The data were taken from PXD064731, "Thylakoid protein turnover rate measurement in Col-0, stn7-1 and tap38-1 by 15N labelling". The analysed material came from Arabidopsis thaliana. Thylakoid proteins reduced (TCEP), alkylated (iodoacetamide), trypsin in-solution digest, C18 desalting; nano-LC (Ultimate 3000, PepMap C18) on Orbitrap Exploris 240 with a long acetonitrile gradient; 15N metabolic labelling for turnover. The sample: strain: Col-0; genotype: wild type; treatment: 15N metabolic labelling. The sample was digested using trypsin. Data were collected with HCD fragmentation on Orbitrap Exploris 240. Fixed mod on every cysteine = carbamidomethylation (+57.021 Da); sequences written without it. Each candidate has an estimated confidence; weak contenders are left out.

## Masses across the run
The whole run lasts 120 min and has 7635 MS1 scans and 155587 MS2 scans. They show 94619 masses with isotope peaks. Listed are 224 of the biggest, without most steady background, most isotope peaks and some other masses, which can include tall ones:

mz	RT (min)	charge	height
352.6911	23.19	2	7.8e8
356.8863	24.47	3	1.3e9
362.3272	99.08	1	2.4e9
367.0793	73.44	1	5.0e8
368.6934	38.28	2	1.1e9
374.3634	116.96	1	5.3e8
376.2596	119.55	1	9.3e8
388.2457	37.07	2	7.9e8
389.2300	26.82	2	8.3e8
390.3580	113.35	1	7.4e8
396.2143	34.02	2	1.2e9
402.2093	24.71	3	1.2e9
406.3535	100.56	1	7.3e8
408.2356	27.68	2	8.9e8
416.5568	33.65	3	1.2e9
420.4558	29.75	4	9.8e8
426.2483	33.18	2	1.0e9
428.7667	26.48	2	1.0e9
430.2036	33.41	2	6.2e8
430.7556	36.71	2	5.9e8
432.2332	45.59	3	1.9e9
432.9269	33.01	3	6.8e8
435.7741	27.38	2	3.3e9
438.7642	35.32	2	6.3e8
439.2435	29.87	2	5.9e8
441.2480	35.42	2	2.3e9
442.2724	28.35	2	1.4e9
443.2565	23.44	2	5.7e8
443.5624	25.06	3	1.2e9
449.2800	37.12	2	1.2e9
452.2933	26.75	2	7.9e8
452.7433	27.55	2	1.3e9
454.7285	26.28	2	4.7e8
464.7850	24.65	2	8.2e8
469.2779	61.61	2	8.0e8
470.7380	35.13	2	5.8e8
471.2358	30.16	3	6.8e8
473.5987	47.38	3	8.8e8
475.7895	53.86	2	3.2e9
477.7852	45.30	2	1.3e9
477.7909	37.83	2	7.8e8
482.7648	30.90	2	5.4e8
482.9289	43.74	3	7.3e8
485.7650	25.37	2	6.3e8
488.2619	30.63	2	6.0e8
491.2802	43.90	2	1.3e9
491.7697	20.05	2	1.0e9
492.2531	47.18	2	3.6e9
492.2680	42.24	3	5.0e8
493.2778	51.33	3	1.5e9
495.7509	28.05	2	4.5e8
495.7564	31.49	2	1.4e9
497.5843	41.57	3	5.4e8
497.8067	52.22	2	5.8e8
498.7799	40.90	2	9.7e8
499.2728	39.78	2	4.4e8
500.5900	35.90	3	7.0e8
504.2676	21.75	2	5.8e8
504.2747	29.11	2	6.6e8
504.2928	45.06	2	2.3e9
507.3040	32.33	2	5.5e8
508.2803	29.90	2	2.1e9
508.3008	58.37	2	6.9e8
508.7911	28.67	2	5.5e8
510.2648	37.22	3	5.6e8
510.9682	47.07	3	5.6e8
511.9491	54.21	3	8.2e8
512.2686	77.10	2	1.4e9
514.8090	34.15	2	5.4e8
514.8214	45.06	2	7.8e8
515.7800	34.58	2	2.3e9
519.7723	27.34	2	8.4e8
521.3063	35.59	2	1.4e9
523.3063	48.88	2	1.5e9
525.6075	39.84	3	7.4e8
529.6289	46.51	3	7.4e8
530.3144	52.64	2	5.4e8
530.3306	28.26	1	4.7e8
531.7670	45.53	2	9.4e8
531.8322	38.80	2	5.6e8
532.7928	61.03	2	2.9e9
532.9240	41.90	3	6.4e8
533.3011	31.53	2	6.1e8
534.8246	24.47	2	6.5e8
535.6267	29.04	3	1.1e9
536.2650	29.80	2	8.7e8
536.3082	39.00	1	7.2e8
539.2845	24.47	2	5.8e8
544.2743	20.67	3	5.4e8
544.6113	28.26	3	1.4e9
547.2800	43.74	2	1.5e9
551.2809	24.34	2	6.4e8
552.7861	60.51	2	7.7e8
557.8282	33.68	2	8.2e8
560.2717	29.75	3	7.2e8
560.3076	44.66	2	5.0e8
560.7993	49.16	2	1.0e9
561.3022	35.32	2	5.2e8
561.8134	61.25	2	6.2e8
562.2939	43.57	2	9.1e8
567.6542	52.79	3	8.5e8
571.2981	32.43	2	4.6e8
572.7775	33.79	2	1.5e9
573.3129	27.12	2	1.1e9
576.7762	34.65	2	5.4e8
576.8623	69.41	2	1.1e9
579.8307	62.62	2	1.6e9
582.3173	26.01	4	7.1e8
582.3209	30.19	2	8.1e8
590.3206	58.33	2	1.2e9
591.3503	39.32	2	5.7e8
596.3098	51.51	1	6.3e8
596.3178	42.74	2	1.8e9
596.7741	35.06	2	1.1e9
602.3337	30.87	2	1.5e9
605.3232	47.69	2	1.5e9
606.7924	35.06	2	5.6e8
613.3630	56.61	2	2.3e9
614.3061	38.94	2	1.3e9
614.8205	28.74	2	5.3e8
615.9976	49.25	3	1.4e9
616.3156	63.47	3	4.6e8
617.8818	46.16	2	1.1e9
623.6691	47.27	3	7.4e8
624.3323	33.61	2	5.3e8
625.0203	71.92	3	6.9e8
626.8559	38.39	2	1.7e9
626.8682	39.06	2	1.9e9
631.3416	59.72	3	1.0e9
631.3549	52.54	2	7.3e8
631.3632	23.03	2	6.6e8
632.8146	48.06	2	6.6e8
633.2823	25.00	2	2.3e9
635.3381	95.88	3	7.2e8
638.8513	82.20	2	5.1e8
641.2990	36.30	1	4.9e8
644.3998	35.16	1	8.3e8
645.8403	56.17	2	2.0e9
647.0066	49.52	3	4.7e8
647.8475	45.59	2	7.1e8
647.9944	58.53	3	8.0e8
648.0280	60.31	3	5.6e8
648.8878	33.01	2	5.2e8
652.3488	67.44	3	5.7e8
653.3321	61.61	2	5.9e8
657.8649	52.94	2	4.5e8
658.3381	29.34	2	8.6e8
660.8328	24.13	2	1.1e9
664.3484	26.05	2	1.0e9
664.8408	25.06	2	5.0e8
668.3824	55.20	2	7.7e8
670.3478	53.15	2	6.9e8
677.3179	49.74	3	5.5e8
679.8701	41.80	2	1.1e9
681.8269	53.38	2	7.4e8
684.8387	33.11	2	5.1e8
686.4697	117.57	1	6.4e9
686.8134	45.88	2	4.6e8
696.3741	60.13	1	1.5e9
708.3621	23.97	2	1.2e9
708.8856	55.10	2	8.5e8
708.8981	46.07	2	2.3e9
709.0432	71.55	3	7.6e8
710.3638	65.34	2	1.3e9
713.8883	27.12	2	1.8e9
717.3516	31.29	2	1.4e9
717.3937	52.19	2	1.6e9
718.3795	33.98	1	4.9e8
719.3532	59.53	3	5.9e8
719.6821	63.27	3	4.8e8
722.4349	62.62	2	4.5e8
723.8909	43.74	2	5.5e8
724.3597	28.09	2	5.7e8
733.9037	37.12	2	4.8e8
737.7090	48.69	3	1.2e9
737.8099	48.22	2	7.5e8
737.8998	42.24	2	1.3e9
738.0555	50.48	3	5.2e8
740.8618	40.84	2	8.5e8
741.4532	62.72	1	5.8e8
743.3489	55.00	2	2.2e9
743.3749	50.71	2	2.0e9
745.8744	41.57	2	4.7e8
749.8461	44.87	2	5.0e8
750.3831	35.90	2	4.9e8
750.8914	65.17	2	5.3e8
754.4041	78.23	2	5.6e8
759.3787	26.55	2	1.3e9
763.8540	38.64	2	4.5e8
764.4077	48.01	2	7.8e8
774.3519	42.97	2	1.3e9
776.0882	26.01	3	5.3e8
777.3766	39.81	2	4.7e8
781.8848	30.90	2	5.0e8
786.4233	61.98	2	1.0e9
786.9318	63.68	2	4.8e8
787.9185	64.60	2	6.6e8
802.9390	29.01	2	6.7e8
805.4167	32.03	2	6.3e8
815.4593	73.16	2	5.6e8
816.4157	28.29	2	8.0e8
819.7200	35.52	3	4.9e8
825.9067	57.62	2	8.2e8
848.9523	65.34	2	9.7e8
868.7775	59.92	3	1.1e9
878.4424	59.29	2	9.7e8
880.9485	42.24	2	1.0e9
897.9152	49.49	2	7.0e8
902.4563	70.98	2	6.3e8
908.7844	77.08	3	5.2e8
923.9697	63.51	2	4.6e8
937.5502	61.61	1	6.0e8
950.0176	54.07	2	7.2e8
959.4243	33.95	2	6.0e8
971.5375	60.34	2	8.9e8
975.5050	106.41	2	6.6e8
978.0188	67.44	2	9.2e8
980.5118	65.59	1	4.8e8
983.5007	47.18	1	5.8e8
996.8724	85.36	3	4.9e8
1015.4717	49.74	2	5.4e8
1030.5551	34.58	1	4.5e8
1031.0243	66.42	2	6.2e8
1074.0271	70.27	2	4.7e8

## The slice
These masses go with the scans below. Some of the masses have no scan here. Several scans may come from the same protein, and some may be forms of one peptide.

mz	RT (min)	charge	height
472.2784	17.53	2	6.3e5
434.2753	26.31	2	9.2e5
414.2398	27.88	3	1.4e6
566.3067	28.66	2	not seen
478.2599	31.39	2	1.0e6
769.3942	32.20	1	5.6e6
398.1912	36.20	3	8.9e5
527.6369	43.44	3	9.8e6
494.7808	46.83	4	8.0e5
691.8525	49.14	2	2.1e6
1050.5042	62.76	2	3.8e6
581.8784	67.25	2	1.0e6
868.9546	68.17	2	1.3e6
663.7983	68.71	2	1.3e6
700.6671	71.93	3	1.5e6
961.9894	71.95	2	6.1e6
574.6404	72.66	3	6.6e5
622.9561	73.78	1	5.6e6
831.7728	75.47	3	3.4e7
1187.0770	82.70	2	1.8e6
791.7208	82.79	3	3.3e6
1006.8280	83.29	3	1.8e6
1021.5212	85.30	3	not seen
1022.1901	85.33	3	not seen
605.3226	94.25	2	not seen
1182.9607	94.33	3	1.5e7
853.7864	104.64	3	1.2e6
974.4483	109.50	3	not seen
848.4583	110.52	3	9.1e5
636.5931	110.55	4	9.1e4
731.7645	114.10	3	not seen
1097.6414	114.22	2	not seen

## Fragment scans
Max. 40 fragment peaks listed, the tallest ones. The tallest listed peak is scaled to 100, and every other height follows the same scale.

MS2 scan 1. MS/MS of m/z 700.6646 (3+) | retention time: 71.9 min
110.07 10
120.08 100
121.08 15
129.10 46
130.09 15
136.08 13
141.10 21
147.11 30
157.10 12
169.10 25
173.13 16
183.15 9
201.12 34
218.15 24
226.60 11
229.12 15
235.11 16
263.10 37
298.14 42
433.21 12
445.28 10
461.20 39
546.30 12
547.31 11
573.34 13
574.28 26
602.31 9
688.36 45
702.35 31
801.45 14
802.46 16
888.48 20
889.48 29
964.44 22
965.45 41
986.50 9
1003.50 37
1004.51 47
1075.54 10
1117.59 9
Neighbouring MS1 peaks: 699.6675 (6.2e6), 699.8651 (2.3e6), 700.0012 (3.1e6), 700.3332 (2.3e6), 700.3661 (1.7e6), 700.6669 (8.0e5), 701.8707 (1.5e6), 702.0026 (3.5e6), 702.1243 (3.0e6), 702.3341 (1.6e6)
Fragment matches: y1 +K 147.11, y2 +A 218.15, y4 +NL 445.28, y5 +Q 573.34, y6 +D 688.36, y7 +L 801.45, b2 +PA 169.10, b3 +E 298.14, b4 +Y 461.20, b6 +LQ 702.35, y1-H2O 129.10, y1-NH3 130.09, y2-NH3 201.12, a2 141.10, a4 433.21, int(LD) 229.12, int(DF-CO) 235.11, int(DF) 263.10, immonium F 120.08, immonium Y 136.08
Peptide: PAEYLQYDFDGLDQNLAK
Confidence: 90%
Protein: Chlorophyll a-b binding protein CP29.3, chloroplastic (LHCB4.3, Q9S7W1)

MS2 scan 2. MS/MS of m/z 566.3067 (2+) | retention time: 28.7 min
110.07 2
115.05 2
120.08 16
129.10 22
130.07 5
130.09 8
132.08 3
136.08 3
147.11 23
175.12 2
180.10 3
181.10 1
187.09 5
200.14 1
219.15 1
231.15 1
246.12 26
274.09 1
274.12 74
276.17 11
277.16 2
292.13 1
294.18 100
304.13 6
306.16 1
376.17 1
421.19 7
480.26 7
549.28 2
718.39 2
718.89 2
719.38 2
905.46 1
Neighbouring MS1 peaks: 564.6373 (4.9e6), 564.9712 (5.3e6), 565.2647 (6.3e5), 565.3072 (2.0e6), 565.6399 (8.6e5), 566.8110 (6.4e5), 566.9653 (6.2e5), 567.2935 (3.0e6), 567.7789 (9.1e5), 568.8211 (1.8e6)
Fragment matches: y1 +K 147.11, y1-H2O 129.10, y1-NH3 130.09, immonium H 110.07, immonium Y 136.08
Peptide: SEIHIYELK
Confidence: 60%
Protein: Protein Ycf2 (ycf2-A, P56786), if the peptide is right

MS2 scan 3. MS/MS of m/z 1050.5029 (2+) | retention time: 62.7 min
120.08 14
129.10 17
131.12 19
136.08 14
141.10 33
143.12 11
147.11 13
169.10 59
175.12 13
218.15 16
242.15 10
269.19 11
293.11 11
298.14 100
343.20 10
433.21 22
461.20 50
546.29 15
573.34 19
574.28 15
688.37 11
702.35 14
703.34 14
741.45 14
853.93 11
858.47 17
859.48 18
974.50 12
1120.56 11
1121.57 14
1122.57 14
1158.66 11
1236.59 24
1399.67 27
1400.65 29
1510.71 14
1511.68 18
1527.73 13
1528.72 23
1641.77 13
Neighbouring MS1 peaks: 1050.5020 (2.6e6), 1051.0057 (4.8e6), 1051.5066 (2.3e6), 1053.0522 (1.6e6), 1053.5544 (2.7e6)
Same neutral mass as scan 1, in a different charge state, but 9 min earlier. Shared peaks include that scan's b2, b3, b4, b6, y1, y2, y5 and y6.
Fragment matches: y1 +K 147.11, y2 +A 218.15, y5 +QNL 573.34, y6 +D 688.37, y8 +GL 858.47, y10 +FD 1120.56, b2 +PA 169.10, b3 +E 298.14, b4 +Y 461.20, b5 +L 574.28, b6 +Q 702.35, y1-H2O 129.10, a2 141.10, a4 433.21, a5 546.29, int(LQ) 242.15, int(EY) 293.11, immonium F 120.08, immonium Y 136.08, y8 isotope 859.48, y10 isotope 1121.57, y10 2nd isotope 1122.57
Peptide: PAEYLQYDFDGLDQNLAK
Confidence: 99%
Protein: Chlorophyll a-b binding protein CP29.3, chloroplastic (LHCB4.3, Q9S7W1)

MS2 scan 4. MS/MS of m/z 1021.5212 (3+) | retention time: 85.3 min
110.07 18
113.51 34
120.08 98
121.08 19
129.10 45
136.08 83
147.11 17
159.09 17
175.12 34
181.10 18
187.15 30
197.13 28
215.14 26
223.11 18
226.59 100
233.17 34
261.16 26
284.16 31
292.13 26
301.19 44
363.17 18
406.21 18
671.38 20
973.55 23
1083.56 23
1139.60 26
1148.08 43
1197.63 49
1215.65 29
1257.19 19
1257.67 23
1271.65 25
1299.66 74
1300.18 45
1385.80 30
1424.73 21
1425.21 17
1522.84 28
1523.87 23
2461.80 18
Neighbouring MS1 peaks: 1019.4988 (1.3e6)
Fragment matches: y1 +R 175.12, y4 +GSS 406.21, y10 973.55, y14 1385.80, y15 +H 1522.84, y21²⁺ 1083.56, y22²⁺ +E 1148.08, y23²⁺ +V 1197.63, y25²⁺ +GF 1299.66, y27²⁺ +SY 1424.73, b2 +IT 215.14, y7-H2O 671.38, b2-H2O 197.13, b3-H2O 284.16, a2 187.15, immonium H 110.07, immonium F 120.08, immonium Y 136.08
Peptide: ITSYGFVENDSDLVHGLLEVQGALVGSSR
Confidence: 90%
Protein: Protein Ycf2 (ycf2-A, P56786)

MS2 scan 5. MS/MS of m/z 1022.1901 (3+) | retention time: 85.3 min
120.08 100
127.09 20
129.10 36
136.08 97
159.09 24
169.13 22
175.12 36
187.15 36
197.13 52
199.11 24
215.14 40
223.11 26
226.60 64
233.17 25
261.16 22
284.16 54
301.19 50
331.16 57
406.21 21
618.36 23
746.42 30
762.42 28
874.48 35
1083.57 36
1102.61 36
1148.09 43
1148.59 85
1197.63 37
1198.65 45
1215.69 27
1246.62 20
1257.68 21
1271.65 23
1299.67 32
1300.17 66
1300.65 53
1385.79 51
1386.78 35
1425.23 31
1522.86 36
Fragment matches: y1 +R 175.12, y4 +GSS 406.21, y6 +LV 618.36, y8 +GA 746.42, y9 +Q 874.48, y12 +LEV 1215.69, y14 +GL 1385.79, y15 +H 1522.86, y21²⁺ 1083.57, y22²⁺ +E 1148.09, y23²⁺ +V 1197.63, y25²⁺ +GF 1299.67, b2 +IT 215.14, y12-NH3 1198.65, b2-H2O 197.13, b3-H2O 284.16, a2 187.15, int(VGSS) 331.16, immonium F 120.08, immonium Y 136.08, y22²⁺ isotope 1148.59, y25²⁺ isotope 1300.17
Peptide: ITSYGFVENDSDLVHGLLEVQGALVGSSR picked at isotope +2
Confidence: 90%
Protein: Protein Ycf2 (ycf2-A, P56786)

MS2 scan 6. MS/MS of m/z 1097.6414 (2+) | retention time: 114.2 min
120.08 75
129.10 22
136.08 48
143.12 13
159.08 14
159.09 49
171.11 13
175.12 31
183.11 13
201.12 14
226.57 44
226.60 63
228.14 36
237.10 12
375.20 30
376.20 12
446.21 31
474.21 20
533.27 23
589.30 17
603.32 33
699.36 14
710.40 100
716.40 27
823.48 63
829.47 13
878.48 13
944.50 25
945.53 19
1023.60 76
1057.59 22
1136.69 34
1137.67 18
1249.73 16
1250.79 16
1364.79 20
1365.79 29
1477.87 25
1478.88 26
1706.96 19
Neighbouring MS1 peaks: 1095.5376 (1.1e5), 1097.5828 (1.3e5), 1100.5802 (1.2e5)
Fragment matches: y1 +R 175.12, y6 710.40, y7 +I 823.48, y9 +SI 1023.60, y10 +I 1136.69, y12 +DL 1364.79, y13 +I 1477.87, b2 +IN 228.14, b3 +F 375.20, b5 +ID 603.32, b6 +I 716.40, b7 +I 829.47, b8 +D 944.50, b9 +L 1057.59, b6-NH3 699.36, int(IS-H2O) 183.11, int(IS) 201.12, immonium F 120.08, y12 isotope 1365.79, y13 isotope 1478.88
Peptide: INFIDIIDLISIIPNPINR picked at isotope +1
Confidence: 99%
Protein: Protein Ycf2 (ycf2-A, P56786)

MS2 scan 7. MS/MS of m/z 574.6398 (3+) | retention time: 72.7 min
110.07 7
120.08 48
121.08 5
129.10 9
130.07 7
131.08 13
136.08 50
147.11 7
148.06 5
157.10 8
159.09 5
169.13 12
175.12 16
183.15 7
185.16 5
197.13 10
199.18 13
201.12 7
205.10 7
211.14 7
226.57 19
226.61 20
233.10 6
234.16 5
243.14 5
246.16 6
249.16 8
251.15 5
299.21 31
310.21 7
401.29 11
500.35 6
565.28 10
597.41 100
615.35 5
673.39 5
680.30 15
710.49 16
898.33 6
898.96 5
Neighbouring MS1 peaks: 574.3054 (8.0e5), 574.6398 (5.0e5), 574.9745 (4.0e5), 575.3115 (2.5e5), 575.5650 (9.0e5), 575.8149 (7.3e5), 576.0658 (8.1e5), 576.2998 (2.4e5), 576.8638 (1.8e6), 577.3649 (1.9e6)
Fragment matches: y1 +R 175.12, y3 +LL 401.29, y4 +V 500.35, y5 +P 597.41, y5²⁺ 299.21, y6 +L 710.49, b8 898.33, a2 131.08, int(PV-CO) 169.13, int(LP-CO) 183.15, int(PV) 197.13, int(LP) 211.14, int(LPV) 310.21, immonium Y 136.08
Peptide: SAMNDESYILPVLLR picked at isotope +1
Confidence: 90%
Protein: Uncharacterized protein At5g03900, chloroplastic (At5g03900, Q8GW20)

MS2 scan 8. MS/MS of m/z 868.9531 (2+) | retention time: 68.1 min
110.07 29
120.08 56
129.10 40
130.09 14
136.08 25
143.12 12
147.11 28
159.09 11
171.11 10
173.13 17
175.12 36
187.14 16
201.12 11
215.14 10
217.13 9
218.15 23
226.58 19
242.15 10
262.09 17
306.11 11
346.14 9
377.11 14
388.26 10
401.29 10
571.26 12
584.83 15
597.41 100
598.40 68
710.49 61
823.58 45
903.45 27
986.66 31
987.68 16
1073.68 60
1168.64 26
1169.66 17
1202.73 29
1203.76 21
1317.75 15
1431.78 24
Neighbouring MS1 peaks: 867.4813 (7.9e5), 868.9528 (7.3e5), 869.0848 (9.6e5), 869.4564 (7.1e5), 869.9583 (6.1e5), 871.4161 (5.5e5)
Fragment matches: y1 +R 175.12, y3 +LL 401.29, y5 +PV 597.41, y6 +L 710.49, y7 +I 823.58, y8 +Y 986.66, y9 +S 1073.68, y11 +DE 1317.75, y12 +N 1431.78, b3 +SAM(ox) 306.11, int(M(ox)ND) 377.11, immonium Y 136.08
Peptide: SAM(ox)NDESYILPVLLR
Confidence: 99%
Protein: Uncharacterized protein At5g03900, chloroplastic (At5g03900, Q8GW20)

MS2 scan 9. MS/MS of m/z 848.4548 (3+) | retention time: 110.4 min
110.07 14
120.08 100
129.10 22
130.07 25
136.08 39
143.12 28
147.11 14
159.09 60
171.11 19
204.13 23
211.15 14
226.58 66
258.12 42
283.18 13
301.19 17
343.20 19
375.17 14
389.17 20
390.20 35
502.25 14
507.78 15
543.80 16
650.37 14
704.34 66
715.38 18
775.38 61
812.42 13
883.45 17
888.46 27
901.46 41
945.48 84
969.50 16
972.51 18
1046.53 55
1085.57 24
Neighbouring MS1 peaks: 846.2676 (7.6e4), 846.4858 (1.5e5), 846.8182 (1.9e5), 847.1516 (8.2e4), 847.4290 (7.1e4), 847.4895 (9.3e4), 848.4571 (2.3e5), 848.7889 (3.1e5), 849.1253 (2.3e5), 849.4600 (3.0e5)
Fragment matches: y1 +K 147.11, y2 +G 204.13, y4 +DA 390.20, y6 +WQ 704.34, y7 +A 775.38, y8 +I 888.46, y9 +G 945.48, y10 +T 1046.53, b2 +WA 258.12, b3 +M 389.17, b4 +L 502.25, b9 901.46, b11 +IA 1085.57, y1-H2O 129.10, b8-H2O 812.42, b9-H2O 883.45, int(LG-CO) 143.12, int(LG) 171.11, int(TLGA) 343.20, immonium W 159.09
Peptide: WAMLGTLGAIAVEALTGIAWQDAGK
Confidence: 99%
Protein: Chlorophyll a-b binding protein CP29.3, chloroplastic (LHCB4.3, Q9S7W1)

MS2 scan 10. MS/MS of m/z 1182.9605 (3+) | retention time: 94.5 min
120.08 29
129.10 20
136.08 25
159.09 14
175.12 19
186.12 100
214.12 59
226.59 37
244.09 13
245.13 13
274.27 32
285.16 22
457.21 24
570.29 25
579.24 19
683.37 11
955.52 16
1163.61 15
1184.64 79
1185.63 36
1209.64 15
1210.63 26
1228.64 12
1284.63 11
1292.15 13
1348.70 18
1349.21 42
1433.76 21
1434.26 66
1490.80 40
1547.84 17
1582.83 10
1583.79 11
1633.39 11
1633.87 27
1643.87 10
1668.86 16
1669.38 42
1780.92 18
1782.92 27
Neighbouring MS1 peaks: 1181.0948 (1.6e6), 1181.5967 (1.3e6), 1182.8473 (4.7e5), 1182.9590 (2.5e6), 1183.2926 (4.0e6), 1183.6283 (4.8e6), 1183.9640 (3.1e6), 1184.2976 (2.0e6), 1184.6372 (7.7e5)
Fragment matches: y1 +R 175.12, y10 1209.64, b2 +NV 214.12, b3 +A 285.16, b5 +GD 457.21, b6 +I 570.29, b7 +I 683.37, a2 186.12, int(AGD) 244.09, immonium F 120.08, immonium Y 136.08
Peptide: NVAGDIIGIIQESSEIKPTPFQPYTEVFGIQR
Confidence: 60%
Protein: Chlorophyll a-b binding protein CP29.3, chloroplastic (LHCB4.3, Q9S7W1), if the peptide is right

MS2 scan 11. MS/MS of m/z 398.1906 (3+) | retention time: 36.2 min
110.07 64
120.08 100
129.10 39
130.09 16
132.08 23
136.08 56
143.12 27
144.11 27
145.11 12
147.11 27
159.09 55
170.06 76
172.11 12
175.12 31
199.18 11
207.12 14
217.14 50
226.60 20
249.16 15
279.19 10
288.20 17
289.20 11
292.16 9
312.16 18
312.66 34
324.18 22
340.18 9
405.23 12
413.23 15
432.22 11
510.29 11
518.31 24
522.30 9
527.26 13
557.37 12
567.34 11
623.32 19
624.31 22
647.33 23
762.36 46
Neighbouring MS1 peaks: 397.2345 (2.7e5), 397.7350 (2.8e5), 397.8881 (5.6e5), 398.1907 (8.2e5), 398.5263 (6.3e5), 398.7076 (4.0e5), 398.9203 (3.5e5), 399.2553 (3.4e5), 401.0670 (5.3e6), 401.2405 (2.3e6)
Fragment matches: y1 +R 175.12, y3 +HT 413.23, y3²⁺ 207.12, y5 +SF 647.33, y6 +D 762.36, immonium H 110.07, immonium F 120.08, immonium W 159.09
Peptide: WMIDSFHTR
Confidence: 95%
Protein: Protein Ycf2 (ycf2-A, P56786)

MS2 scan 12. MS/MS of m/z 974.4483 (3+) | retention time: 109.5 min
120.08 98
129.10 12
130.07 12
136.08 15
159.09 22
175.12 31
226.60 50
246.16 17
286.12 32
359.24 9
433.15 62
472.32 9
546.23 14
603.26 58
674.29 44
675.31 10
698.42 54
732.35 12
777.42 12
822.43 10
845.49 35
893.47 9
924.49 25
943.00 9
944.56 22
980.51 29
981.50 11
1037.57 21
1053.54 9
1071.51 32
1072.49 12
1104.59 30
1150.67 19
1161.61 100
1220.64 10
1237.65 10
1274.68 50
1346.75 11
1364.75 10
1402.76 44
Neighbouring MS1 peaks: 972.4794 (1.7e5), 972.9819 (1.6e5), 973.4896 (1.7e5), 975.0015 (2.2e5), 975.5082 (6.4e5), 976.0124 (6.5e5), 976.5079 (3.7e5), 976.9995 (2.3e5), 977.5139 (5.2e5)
Fragment matches: y1 +R 175.12, y6 732.35, y9 +PNQ 1071.51, b4-NH3 433.15, b5-NH3 546.23, b6-H2O 674.29, immonium F 120.08
Peptide: GMNFIESVFSFVFGDGDPNQGIEEER picked at isotope +1
Confidence: 40%
Protein: Uncharacterized protein At5g03900, chloroplastic (At5g03900, Q8GW20), if the peptide is right

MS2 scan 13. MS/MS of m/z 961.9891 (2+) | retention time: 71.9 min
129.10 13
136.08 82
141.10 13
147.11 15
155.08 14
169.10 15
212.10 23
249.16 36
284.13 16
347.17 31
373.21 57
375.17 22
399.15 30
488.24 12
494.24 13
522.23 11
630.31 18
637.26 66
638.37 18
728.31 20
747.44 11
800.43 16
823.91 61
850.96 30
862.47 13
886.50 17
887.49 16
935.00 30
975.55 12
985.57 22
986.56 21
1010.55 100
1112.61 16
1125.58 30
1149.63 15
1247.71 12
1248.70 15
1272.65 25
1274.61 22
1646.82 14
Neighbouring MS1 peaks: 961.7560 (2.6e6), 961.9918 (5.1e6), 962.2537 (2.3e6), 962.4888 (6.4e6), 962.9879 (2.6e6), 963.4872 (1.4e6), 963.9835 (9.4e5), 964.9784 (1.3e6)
Fragment matches: y1 +K 147.11, y3 +PE 373.21, y4 +D 488.24, y6 +AA 630.31, y10 1010.55, y11 +D 1125.58, y12 +F 1272.65, y16 1646.82, y16²⁺ 823.91, y1-H2O 129.10, a2 249.16, int(PG) 155.08, int(PGG) 212.10, int(ADP) 284.13, int(YPGG) 375.17, int(PGGYFD) 637.26, immonium Y 136.08
Peptide: IYPGGYFDPLGLAADPEK
Confidence: 99%
Protein: Chlorophyll a-b binding protein CP29.3, chloroplastic (LHCB4.3, Q9S7W1)

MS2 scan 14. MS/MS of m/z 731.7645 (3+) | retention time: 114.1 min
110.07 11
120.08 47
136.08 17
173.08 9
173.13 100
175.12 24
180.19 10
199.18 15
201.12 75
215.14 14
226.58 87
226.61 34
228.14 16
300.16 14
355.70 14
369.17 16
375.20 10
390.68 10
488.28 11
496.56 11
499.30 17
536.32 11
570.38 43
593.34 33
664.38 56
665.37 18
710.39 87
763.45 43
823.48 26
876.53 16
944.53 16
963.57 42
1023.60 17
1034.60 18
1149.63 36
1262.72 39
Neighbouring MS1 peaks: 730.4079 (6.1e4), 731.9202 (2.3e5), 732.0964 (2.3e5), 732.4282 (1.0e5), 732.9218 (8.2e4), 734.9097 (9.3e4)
Fragment matches: y1 +R 175.12, y4 +PIN 499.30, y6 +PN 710.39, y6²⁺ 355.70, y7 +I 823.48, y9 +SI 1023.60, b2 +IN 228.14, b3 +F 375.20, b4 +I 488.28, b8 944.53, immonium F 120.08
Peptide: INFIDIIDLISIIPNPINR
Confidence: 99%
Protein: Protein Ycf2 (ycf2-A, P56786)
Likely interfering peptide: TVIDASLVAGFTIR (2+, m/z 731.92): b2 201.12, y4 536.32, y5 593.34, y6 664.38, y7 763.45, y8 876.53, y9 963.57, y10 1034.60, y11 1149.63, y12 1262.72

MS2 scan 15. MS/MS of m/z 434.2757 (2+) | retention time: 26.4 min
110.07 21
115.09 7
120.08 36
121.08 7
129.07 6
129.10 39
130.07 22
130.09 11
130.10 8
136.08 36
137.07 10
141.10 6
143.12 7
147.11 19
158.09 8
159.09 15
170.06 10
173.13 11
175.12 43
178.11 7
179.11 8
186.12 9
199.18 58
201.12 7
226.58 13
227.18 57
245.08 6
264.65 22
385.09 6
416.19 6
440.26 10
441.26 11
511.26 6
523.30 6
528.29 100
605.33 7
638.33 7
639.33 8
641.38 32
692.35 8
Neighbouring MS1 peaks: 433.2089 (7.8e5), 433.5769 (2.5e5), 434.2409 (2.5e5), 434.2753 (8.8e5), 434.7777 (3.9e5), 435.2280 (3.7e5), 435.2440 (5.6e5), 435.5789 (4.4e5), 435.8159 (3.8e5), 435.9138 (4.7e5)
Fragment matches: y1 +R 175.12, y4 +PQQ 528.29, y4²⁺ 264.65, y5 +I 641.38, b2 +LL 227.18, y1-NH3 158.09, y4-NH3 511.26, a2 199.18
Peptide: LLIPQQR
Confidence: 80%
Protein: Protein Ycf2 (ycf2-A, P56786), if the peptide is right

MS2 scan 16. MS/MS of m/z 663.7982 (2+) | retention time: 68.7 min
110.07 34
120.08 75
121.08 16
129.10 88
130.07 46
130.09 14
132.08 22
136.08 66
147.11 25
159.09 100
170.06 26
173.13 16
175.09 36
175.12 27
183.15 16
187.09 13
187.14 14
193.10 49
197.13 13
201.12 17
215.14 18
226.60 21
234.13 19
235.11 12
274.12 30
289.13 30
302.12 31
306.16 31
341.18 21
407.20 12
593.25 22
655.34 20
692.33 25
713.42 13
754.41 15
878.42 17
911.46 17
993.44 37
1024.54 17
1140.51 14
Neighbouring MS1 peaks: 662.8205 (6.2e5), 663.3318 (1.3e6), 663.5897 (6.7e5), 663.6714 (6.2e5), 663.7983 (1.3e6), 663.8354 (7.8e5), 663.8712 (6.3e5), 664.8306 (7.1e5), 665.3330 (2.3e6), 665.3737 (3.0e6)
Fragment matches: y1 +K 147.11, y3 +ME 407.20, y6 +VAD 692.33, y7 +W 878.42, y8 +D 993.44, y9 +F 1140.51, y1-H2O 129.10, y1-NH3 130.09, a2 306.16, immonium F 120.08, immonium W 159.09
Peptide: WFDWVADMEK
Confidence: 99%
Protein: Uncharacterized protein At5g03900, chloroplastic (At5g03900, Q8GW20)

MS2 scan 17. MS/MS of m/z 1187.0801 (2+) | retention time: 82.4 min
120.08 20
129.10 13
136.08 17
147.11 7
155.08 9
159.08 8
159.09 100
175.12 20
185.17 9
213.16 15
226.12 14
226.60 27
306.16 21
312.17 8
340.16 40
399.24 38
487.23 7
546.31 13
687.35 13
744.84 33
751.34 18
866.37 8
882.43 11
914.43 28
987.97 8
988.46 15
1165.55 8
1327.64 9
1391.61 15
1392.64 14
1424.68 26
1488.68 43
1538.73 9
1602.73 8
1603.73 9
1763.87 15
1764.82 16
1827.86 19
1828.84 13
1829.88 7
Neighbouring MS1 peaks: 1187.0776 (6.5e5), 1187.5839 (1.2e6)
Fragment matches: y1 +R 175.12, y7 751.34, y8 +D 866.37, y13 1488.68, y13²⁺ 744.84, y14 +N 1602.73, y17²⁺ +PGA 914.43, b2 +LV 213.16, b3 +W 399.24, b4 +F 546.31, y7-CH4SO 687.35, y12-CH4SO 1327.64, y13-CH4SO 1424.68, y14-CH4SO 1538.73, y17-CH4SO²⁺ 882.43, a2 185.17, int(PG) 155.08, int(PGA) 226.12, int(PGAN) 340.16, immonium F 120.08, immonium W 159.09, y14 isotope 1603.73
Peptide: LVWFPGANPPEWLDGSM(ox)IGDR
Confidence: 99%
Protein: Chlorophyll a-b binding protein CP29.3, chloroplastic (LHCB4.3, Q9S7W1)

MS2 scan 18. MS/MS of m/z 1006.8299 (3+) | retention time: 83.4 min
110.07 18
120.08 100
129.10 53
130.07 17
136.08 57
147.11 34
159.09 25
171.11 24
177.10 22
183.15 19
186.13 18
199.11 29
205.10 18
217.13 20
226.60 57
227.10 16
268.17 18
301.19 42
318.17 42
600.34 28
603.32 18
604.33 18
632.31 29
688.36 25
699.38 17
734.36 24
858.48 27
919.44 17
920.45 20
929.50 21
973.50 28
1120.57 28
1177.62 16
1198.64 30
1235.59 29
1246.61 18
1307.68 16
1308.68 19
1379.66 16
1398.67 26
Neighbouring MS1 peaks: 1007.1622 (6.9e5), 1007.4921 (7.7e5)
Relative to scan 3, this peptide measures about 918.48 Da heavier. Shared peaks include scan 3's y1, y6, y8 and y10. Shifted by that mass: scan 3's b4 to 1379.66 (b13 here).
Fragment matches: y1 +K 147.11, y6 688.36, y8 +GL 858.48, y9 +D 973.50, y10 +F 1120.57, y11 +D 1235.59, y12 +Y 1398.67, b2 +GF 205.10, b7 734.36, b13 1379.66, y1-H2O 129.10, a2 177.10, immonium F 120.08, immonium Y 136.08
Peptide: GFDPFGLGKPAEYLQYDFDGLDQNLAK
Confidence: 90%
Protein: Chlorophyll a-b binding protein CP29.3, chloroplastic (LHCB4.3, Q9S7W1)

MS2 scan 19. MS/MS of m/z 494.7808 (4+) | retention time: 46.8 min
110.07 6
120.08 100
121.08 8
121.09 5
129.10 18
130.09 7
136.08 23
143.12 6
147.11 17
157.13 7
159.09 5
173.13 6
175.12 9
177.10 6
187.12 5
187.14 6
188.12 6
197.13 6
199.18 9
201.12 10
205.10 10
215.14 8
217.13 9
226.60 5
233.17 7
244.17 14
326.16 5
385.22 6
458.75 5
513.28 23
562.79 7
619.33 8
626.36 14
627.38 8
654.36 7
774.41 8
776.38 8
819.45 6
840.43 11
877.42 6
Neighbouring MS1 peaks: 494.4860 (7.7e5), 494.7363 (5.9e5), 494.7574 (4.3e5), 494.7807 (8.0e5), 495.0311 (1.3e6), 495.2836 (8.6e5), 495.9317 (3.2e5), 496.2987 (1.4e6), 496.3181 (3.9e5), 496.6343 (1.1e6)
Fragment matches: y1 +K 147.11, y10²⁺ 562.79, y11²⁺ +L 619.33, b3 +RID 385.22, b4 +Q 513.28, b5 +I 626.36, y1-H2O 129.10, y1-NH3 130.09, immonium H 110.07
Peptide: RIDQILLSLTHSDHLSK
Confidence: 90%
Protein: Protein Ycf2 (ycf2-A, P56786)

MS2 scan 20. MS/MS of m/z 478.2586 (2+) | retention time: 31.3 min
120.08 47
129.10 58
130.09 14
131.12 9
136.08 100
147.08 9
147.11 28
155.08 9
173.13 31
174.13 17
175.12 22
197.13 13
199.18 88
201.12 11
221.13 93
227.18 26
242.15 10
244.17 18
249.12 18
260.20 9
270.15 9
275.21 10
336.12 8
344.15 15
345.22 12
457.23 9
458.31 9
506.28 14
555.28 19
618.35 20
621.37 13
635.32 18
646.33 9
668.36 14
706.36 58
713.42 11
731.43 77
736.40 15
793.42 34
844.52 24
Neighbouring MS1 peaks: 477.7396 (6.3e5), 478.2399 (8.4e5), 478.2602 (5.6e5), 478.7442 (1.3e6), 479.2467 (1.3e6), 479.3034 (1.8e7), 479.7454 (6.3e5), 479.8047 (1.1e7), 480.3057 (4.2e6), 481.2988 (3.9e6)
Fragment matches: y1 +K 147.11, y5 555.28, y6 +I 668.36, y1-H2O 129.10, y1-NH3 130.09, b3-H2O 270.15, a2 147.08, immonium F 120.08
Peptide: SSLISSFSK
Confidence: 90%
Protein: Protein Ycf2 (ycf2-A, P56786)

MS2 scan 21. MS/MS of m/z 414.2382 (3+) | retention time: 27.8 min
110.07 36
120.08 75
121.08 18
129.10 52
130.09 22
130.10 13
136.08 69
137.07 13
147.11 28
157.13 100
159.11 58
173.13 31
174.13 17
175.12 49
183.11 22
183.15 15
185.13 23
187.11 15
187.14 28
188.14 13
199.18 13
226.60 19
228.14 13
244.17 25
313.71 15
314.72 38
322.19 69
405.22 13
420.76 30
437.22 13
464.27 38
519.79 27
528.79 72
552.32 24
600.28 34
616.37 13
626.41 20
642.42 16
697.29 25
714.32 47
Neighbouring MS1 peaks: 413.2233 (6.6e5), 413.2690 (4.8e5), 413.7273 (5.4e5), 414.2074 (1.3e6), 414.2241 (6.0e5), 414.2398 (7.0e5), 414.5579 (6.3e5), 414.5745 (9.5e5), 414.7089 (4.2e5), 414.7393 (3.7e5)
Fragment matches: y1 +R 175.12, y5²⁺ 314.72, y7²⁺ +PD 420.76, y8²⁺ +S 464.27, y9²⁺ +E 528.79, b2 +AL 185.13, y9-H2O²⁺ 519.79, a2 157.13
Peptide: ALESPDIALRR
Confidence: 99%
Protein: Uncharacterized protein At5g03900, chloroplastic (At5g03900, Q8GW20)

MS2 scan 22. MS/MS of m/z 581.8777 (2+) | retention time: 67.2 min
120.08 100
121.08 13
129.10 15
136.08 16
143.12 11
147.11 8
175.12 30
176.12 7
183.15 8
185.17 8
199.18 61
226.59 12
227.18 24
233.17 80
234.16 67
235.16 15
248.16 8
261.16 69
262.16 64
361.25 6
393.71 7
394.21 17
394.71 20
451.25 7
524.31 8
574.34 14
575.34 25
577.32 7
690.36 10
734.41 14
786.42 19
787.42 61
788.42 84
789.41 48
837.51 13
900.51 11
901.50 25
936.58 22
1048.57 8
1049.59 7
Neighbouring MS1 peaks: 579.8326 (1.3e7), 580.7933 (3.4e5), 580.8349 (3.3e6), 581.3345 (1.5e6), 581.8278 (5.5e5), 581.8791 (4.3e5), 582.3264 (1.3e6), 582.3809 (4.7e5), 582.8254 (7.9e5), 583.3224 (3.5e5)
Fragment matches: y1 +K 147.11, y2 +T 248.16, y3 +L 361.25, y4 +Y 524.31, y7 +SLL 837.51, y8 +V 936.58, b2 +LI 227.18, y1-H2O 129.10, a2 199.18, immonium Y 136.08
Peptide: LIVSLLYLTK
Confidence: 99%
Protein: Protein Ycf2 (ycf2-A, P56786)

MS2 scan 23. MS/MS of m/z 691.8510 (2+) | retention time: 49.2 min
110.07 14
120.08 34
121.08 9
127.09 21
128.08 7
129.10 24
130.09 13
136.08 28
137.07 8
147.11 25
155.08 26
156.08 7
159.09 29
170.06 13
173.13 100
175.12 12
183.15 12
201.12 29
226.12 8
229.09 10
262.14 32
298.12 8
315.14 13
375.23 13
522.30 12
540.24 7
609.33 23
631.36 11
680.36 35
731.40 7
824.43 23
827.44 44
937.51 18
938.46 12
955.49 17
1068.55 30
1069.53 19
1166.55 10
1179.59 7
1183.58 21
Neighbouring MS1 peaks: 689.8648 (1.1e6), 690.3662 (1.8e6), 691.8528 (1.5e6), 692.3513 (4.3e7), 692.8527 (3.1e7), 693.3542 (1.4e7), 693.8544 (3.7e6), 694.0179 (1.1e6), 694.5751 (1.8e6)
Fragment matches: y1 +R 175.12, y7 824.43, y8 +I 937.51, y9 +M 1068.55, b2 +WQ 315.14, y10-NH3 1179.59, b2-NH3 298.12, immonium Y 136.08, immonium W 159.09
Peptide: WQMIGQYITSR
Confidence: 90%
Protein: Uncharacterized protein At5g03900, chloroplastic (At5g03900, Q8GW20)
Likely interfering peptide: SLNNQFASFIDK (2+, m/z 692.35): y1 147.11, b2 201.12, y2 262.14, y3 375.23, y4 522.30, y5 609.33, y6 680.36, y7 827.44, y8 955.49, y9 1069.53, y10 1183.58

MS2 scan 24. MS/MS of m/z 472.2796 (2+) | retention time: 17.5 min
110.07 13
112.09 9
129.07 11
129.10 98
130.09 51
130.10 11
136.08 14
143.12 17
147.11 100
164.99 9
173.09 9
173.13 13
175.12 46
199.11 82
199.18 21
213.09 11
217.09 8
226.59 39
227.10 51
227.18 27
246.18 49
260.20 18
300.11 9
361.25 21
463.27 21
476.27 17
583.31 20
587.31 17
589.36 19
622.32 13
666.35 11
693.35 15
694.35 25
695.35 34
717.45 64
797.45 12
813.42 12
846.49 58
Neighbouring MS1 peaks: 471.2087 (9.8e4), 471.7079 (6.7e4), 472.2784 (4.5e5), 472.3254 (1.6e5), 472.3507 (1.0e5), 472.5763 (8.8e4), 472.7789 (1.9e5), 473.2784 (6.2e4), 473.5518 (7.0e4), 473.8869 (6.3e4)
Fragment matches: y1 +K 147.11, y2 +L 260.20, y3 +T 361.25, y4 +D 476.27, y5 +L 589.36, y6 +K 717.45, y7 +E 846.49, b2 +PE 227.10, b5 +KLD 583.31, b7 +TL 797.45, y1-H2O 129.10, y1-NH3 130.09, b6-H2O 666.35, a2 199.11, p-H2O²⁺ 463.27
Peptide: PEKLDTLK
Confidence: 99%
Protein: Chlorophyll a-b binding protein CP29.3, chloroplastic (LHCB4.3, Q9S7W1)

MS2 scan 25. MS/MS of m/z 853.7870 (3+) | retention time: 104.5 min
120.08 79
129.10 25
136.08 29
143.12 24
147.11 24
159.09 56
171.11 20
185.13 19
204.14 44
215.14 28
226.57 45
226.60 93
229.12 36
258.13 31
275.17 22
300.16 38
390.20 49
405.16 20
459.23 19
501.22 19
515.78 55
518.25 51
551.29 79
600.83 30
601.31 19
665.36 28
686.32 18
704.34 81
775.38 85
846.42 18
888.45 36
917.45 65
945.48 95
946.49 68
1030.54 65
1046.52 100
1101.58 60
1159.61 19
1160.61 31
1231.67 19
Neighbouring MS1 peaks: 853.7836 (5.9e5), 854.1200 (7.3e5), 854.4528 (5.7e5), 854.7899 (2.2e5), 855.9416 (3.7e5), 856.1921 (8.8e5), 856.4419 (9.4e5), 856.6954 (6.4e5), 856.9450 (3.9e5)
Relative to scan 9, the neutral mass is about 16.00 Da heavier. Recurring here: scan 9's y1, y2, y4, y6, y7, y8, y9 and y10. Shifted by that mass: scan 9's b3 to 405.16, b4 to 518.25, b9 to 917.45, b11 to 1101.58.
Fragment matches: y1 +K 147.11, y2 +G 204.14, y3 +A 275.17, y4 +D 390.20, y6 +WQ 704.34, y7 +A 775.38, y8 +I 888.45, y9 +G 945.48, y10 +T 1046.52, y11 +L 1159.61, b2 +WA 258.13, b3 +M(ox) 405.16, b4 +L 518.25, b8 846.42, b9 +A 917.45, b10 +I 1030.54, b11 +A 1101.58, y1-H2O 129.10, y5-NH3 501.22, y6-H2O 686.32, int(LG-CO) 143.12, int(LG) 171.11, int(AI) 185.13, int(TL) 215.14, int(VE) 229.12, int(AVE) 300.16, immonium W 159.09
Peptide: WAM(ox)LGTLGAIAVEALTGIAWQDAGK
Confidence: 99%
Protein: Chlorophyll a-b binding protein CP29.3, chloroplastic (LHCB4.3, Q9S7W1)

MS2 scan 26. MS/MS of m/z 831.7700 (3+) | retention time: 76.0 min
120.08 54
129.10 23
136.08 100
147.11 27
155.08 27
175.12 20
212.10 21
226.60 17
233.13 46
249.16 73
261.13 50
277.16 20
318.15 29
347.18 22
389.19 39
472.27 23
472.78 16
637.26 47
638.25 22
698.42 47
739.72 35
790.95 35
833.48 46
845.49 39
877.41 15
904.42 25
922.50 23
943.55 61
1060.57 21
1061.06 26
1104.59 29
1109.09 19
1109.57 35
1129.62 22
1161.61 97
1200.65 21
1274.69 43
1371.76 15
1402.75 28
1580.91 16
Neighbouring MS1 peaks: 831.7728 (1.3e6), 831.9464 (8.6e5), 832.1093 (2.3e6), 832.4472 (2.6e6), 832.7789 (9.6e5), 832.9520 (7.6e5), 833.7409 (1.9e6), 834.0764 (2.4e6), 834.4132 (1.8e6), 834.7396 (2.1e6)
Compared with scan 13, this peptide measures about 570.32 Da heavier. The peaks in common include scan 13's y1. Moved by the same mass, divided by the ion's charge: that scan's y3 to 943.55 (y8 here), y6 to 1200.65 (y11 here), y10 to 1580.91 (y15 here), y16²⁺ to 1109.09 (y21²⁺ here).
Fragment matches: y1 +K 147.11, y8 943.55, y8²⁺ 472.27, y10 +AD 1129.62, y11 +A 1200.65, y15 1580.91, y15²⁺ 790.95, y20²⁺ 1060.57, y21²⁺ +P 1109.09, y21³⁺ 739.72, b2 +IY 277.16, y1-H2O 129.10, a2 249.16, int(PGG) 212.10, immonium F 120.08, immonium Y 136.08
Peptide: IYPGGYFDPLGLAADPEKLDTLK
Confidence: 90%
Protein: Chlorophyll a-b binding protein CP29.3, chloroplastic (LHCB4.3, Q9S7W1)

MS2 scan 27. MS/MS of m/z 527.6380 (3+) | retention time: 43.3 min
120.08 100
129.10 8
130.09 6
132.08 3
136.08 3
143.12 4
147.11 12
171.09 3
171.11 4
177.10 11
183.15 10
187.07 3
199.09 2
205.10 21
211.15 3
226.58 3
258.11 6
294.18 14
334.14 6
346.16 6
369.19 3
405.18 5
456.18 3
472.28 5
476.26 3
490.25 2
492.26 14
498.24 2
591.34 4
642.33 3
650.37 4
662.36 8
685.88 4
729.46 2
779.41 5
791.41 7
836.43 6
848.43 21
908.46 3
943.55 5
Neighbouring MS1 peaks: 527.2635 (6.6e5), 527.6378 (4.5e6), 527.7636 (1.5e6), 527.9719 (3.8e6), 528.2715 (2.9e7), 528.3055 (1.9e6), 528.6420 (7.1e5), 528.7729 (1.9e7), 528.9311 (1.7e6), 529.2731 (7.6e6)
Relative to scan 26, this peptide measures about 912.40 Da lighter. Recurring here: that scan's y1, y8 and y8²⁺.
Fragment matches: y1 +K 147.11, y8 943.55, y8²⁺ 472.28, y13²⁺ 685.88, b2 +PL 211.15, y1-H2O 129.10, y1-NH3 130.09, a2 183.15
Peptide: PLGLAADPEKLDTLK
Confidence: 60%
Protein: Chlorophyll a-b binding protein CP29.3, chloroplastic (LHCB4.3, Q9S7W1), if the peptide is right

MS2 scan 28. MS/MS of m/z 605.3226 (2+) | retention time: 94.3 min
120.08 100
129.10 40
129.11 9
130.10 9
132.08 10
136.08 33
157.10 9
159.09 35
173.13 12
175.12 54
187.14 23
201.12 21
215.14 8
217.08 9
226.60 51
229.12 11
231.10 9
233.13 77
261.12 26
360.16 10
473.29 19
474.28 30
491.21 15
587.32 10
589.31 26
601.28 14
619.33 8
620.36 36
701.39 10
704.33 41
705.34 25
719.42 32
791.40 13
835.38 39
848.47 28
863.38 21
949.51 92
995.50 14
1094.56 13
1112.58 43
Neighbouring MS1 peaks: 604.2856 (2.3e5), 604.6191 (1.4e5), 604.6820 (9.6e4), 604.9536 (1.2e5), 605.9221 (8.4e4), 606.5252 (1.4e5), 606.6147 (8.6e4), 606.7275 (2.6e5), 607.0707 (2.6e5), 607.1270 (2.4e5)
Fragment matches: y1 +R 175.12, y4 +GIQ 473.29, y5 +F 620.36, y6 +V 719.42, y7 +E 848.47, y8 +T 949.51, y9 +Y 1112.58, b2 +PY 261.12, b4 +TE 491.21, y9-H2O 1094.56, a2 233.13, int(EV-CO) 201.12, int(EV) 229.12, int(TE) 231.10, immonium F 120.08, immonium R 129.11, immonium Y 136.08
Peptide: PYTEVFGIQR
Confidence: 99%
Protein: Chlorophyll a-b binding protein CP29.3, chloroplastic (LHCB4.3, Q9S7W1)

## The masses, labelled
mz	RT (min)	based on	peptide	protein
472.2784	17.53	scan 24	PEKLDTLK	LHCB4.3
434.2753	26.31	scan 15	LLIPQQR (uncertain)	ycf2-A, if the peptide is right
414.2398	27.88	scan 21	ALESPDIALRR	At5g03900
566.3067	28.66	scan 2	SEIHIYELK (uncertain)	ycf2-A, if the peptide is right
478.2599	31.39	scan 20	SSLISSFSK	ycf2-A
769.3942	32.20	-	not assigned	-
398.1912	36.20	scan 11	WMIDSFHTR	ycf2-A
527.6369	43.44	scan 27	PLGLAADPEKLDTLK (uncertain)	LHCB4.3, if the peptide is right
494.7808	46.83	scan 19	RIDQILLSLTHSDHLSK	ycf2-A
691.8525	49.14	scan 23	WQMIGQYITSR	At5g03900
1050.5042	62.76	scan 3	PAEYLQYDFDGLDQNLAK	LHCB4.3
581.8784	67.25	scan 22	LIVSLLYLTK	ycf2-A
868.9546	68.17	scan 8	SAM(ox)NDESYILPVLLR	At5g03900
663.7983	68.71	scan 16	WFDWVADMEK	At5g03900
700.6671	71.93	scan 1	PAEYLQYDFDGLDQNLAK	LHCB4.3
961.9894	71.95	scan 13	IYPGGYFDPLGLAADPEK	LHCB4.3
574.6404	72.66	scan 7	SAMNDESYILPVLLR picked at isotope +1	At5g03900
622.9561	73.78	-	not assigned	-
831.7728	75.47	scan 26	IYPGGYFDPLGLAADPEKLDTLK	LHCB4.3
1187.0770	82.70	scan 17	LVWFPGANPPEWLDGSM(ox)IGDR	LHCB4.3
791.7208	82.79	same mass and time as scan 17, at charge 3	LVWFPGANPPEWLDGSM(ox)IGDR	LHCB4.3
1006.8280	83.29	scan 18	GFDPFGLGKPAEYLQYDFDGLDQNLAK	LHCB4.3
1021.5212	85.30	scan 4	ITSYGFVENDSDLVHGLLEVQGALVGSSR	ycf2-A
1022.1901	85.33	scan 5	ITSYGFVENDSDLVHGLLEVQGALVGSSR picked at isotope +2	ycf2-A
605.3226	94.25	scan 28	PYTEVFGIQR	LHCB4.3
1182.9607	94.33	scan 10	NVAGDIIGIIQESSEIKPTPFQPYTEVFGIQR (uncertain)	LHCB4.3, if the peptide is right
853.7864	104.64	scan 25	WAM(ox)LGTLGAIAVEALTGIAWQDAGK	LHCB4.3
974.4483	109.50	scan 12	GMNFIESVFSFVFGDGDPNQGIEEER picked at isotope +1 (only a guess)	At5g03900, if the peptide is right
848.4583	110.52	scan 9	WAMLGTLGAIAVEALTGIAWQDAGK	LHCB4.3
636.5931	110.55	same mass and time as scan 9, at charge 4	WAMLGTLGAIAVEALTGIAWQDAGK	LHCB4.3
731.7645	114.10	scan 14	INFIDIIDLISIIPNPINR	ycf2-A
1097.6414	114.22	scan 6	INFIDIIDLISIIPNPINR picked at isotope +1	ycf2-A

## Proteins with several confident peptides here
- Scans 1, 3, 9, 13, 17, 18, 24, 25, 26 and 28: 8 peptides of Chlorophyll a-b binding protein CP29.3, chloroplastic (LHCB4.3, Q9S7W1). These scans cover residues 57-104, 127-136, 147-171 and 217-239 of its 276 residues. Scans 10 and 27 may belong here too.
- Scans 4, 5, 6, 11, 14, 19, 20 and 22: 6 peptides of Protein Ycf2 (ycf2-A, P56786). These scans cover residues 135-144, 978-986, 1021-1029, 1462-1480, 1545-1561 and 1989-2017 of its 2294 residues. Scans 2 and 15 may belong here too.
- Scans 7, 8, 16, 21 and 23: 4 peptides of Uncharacterized protein At5g03900, chloroplastic (At5g03900, Q8GW20). These scans cover residues 278-288, 308-322, 359-368 and 465-475 of its 523 residues. Scan 12 may belong here too.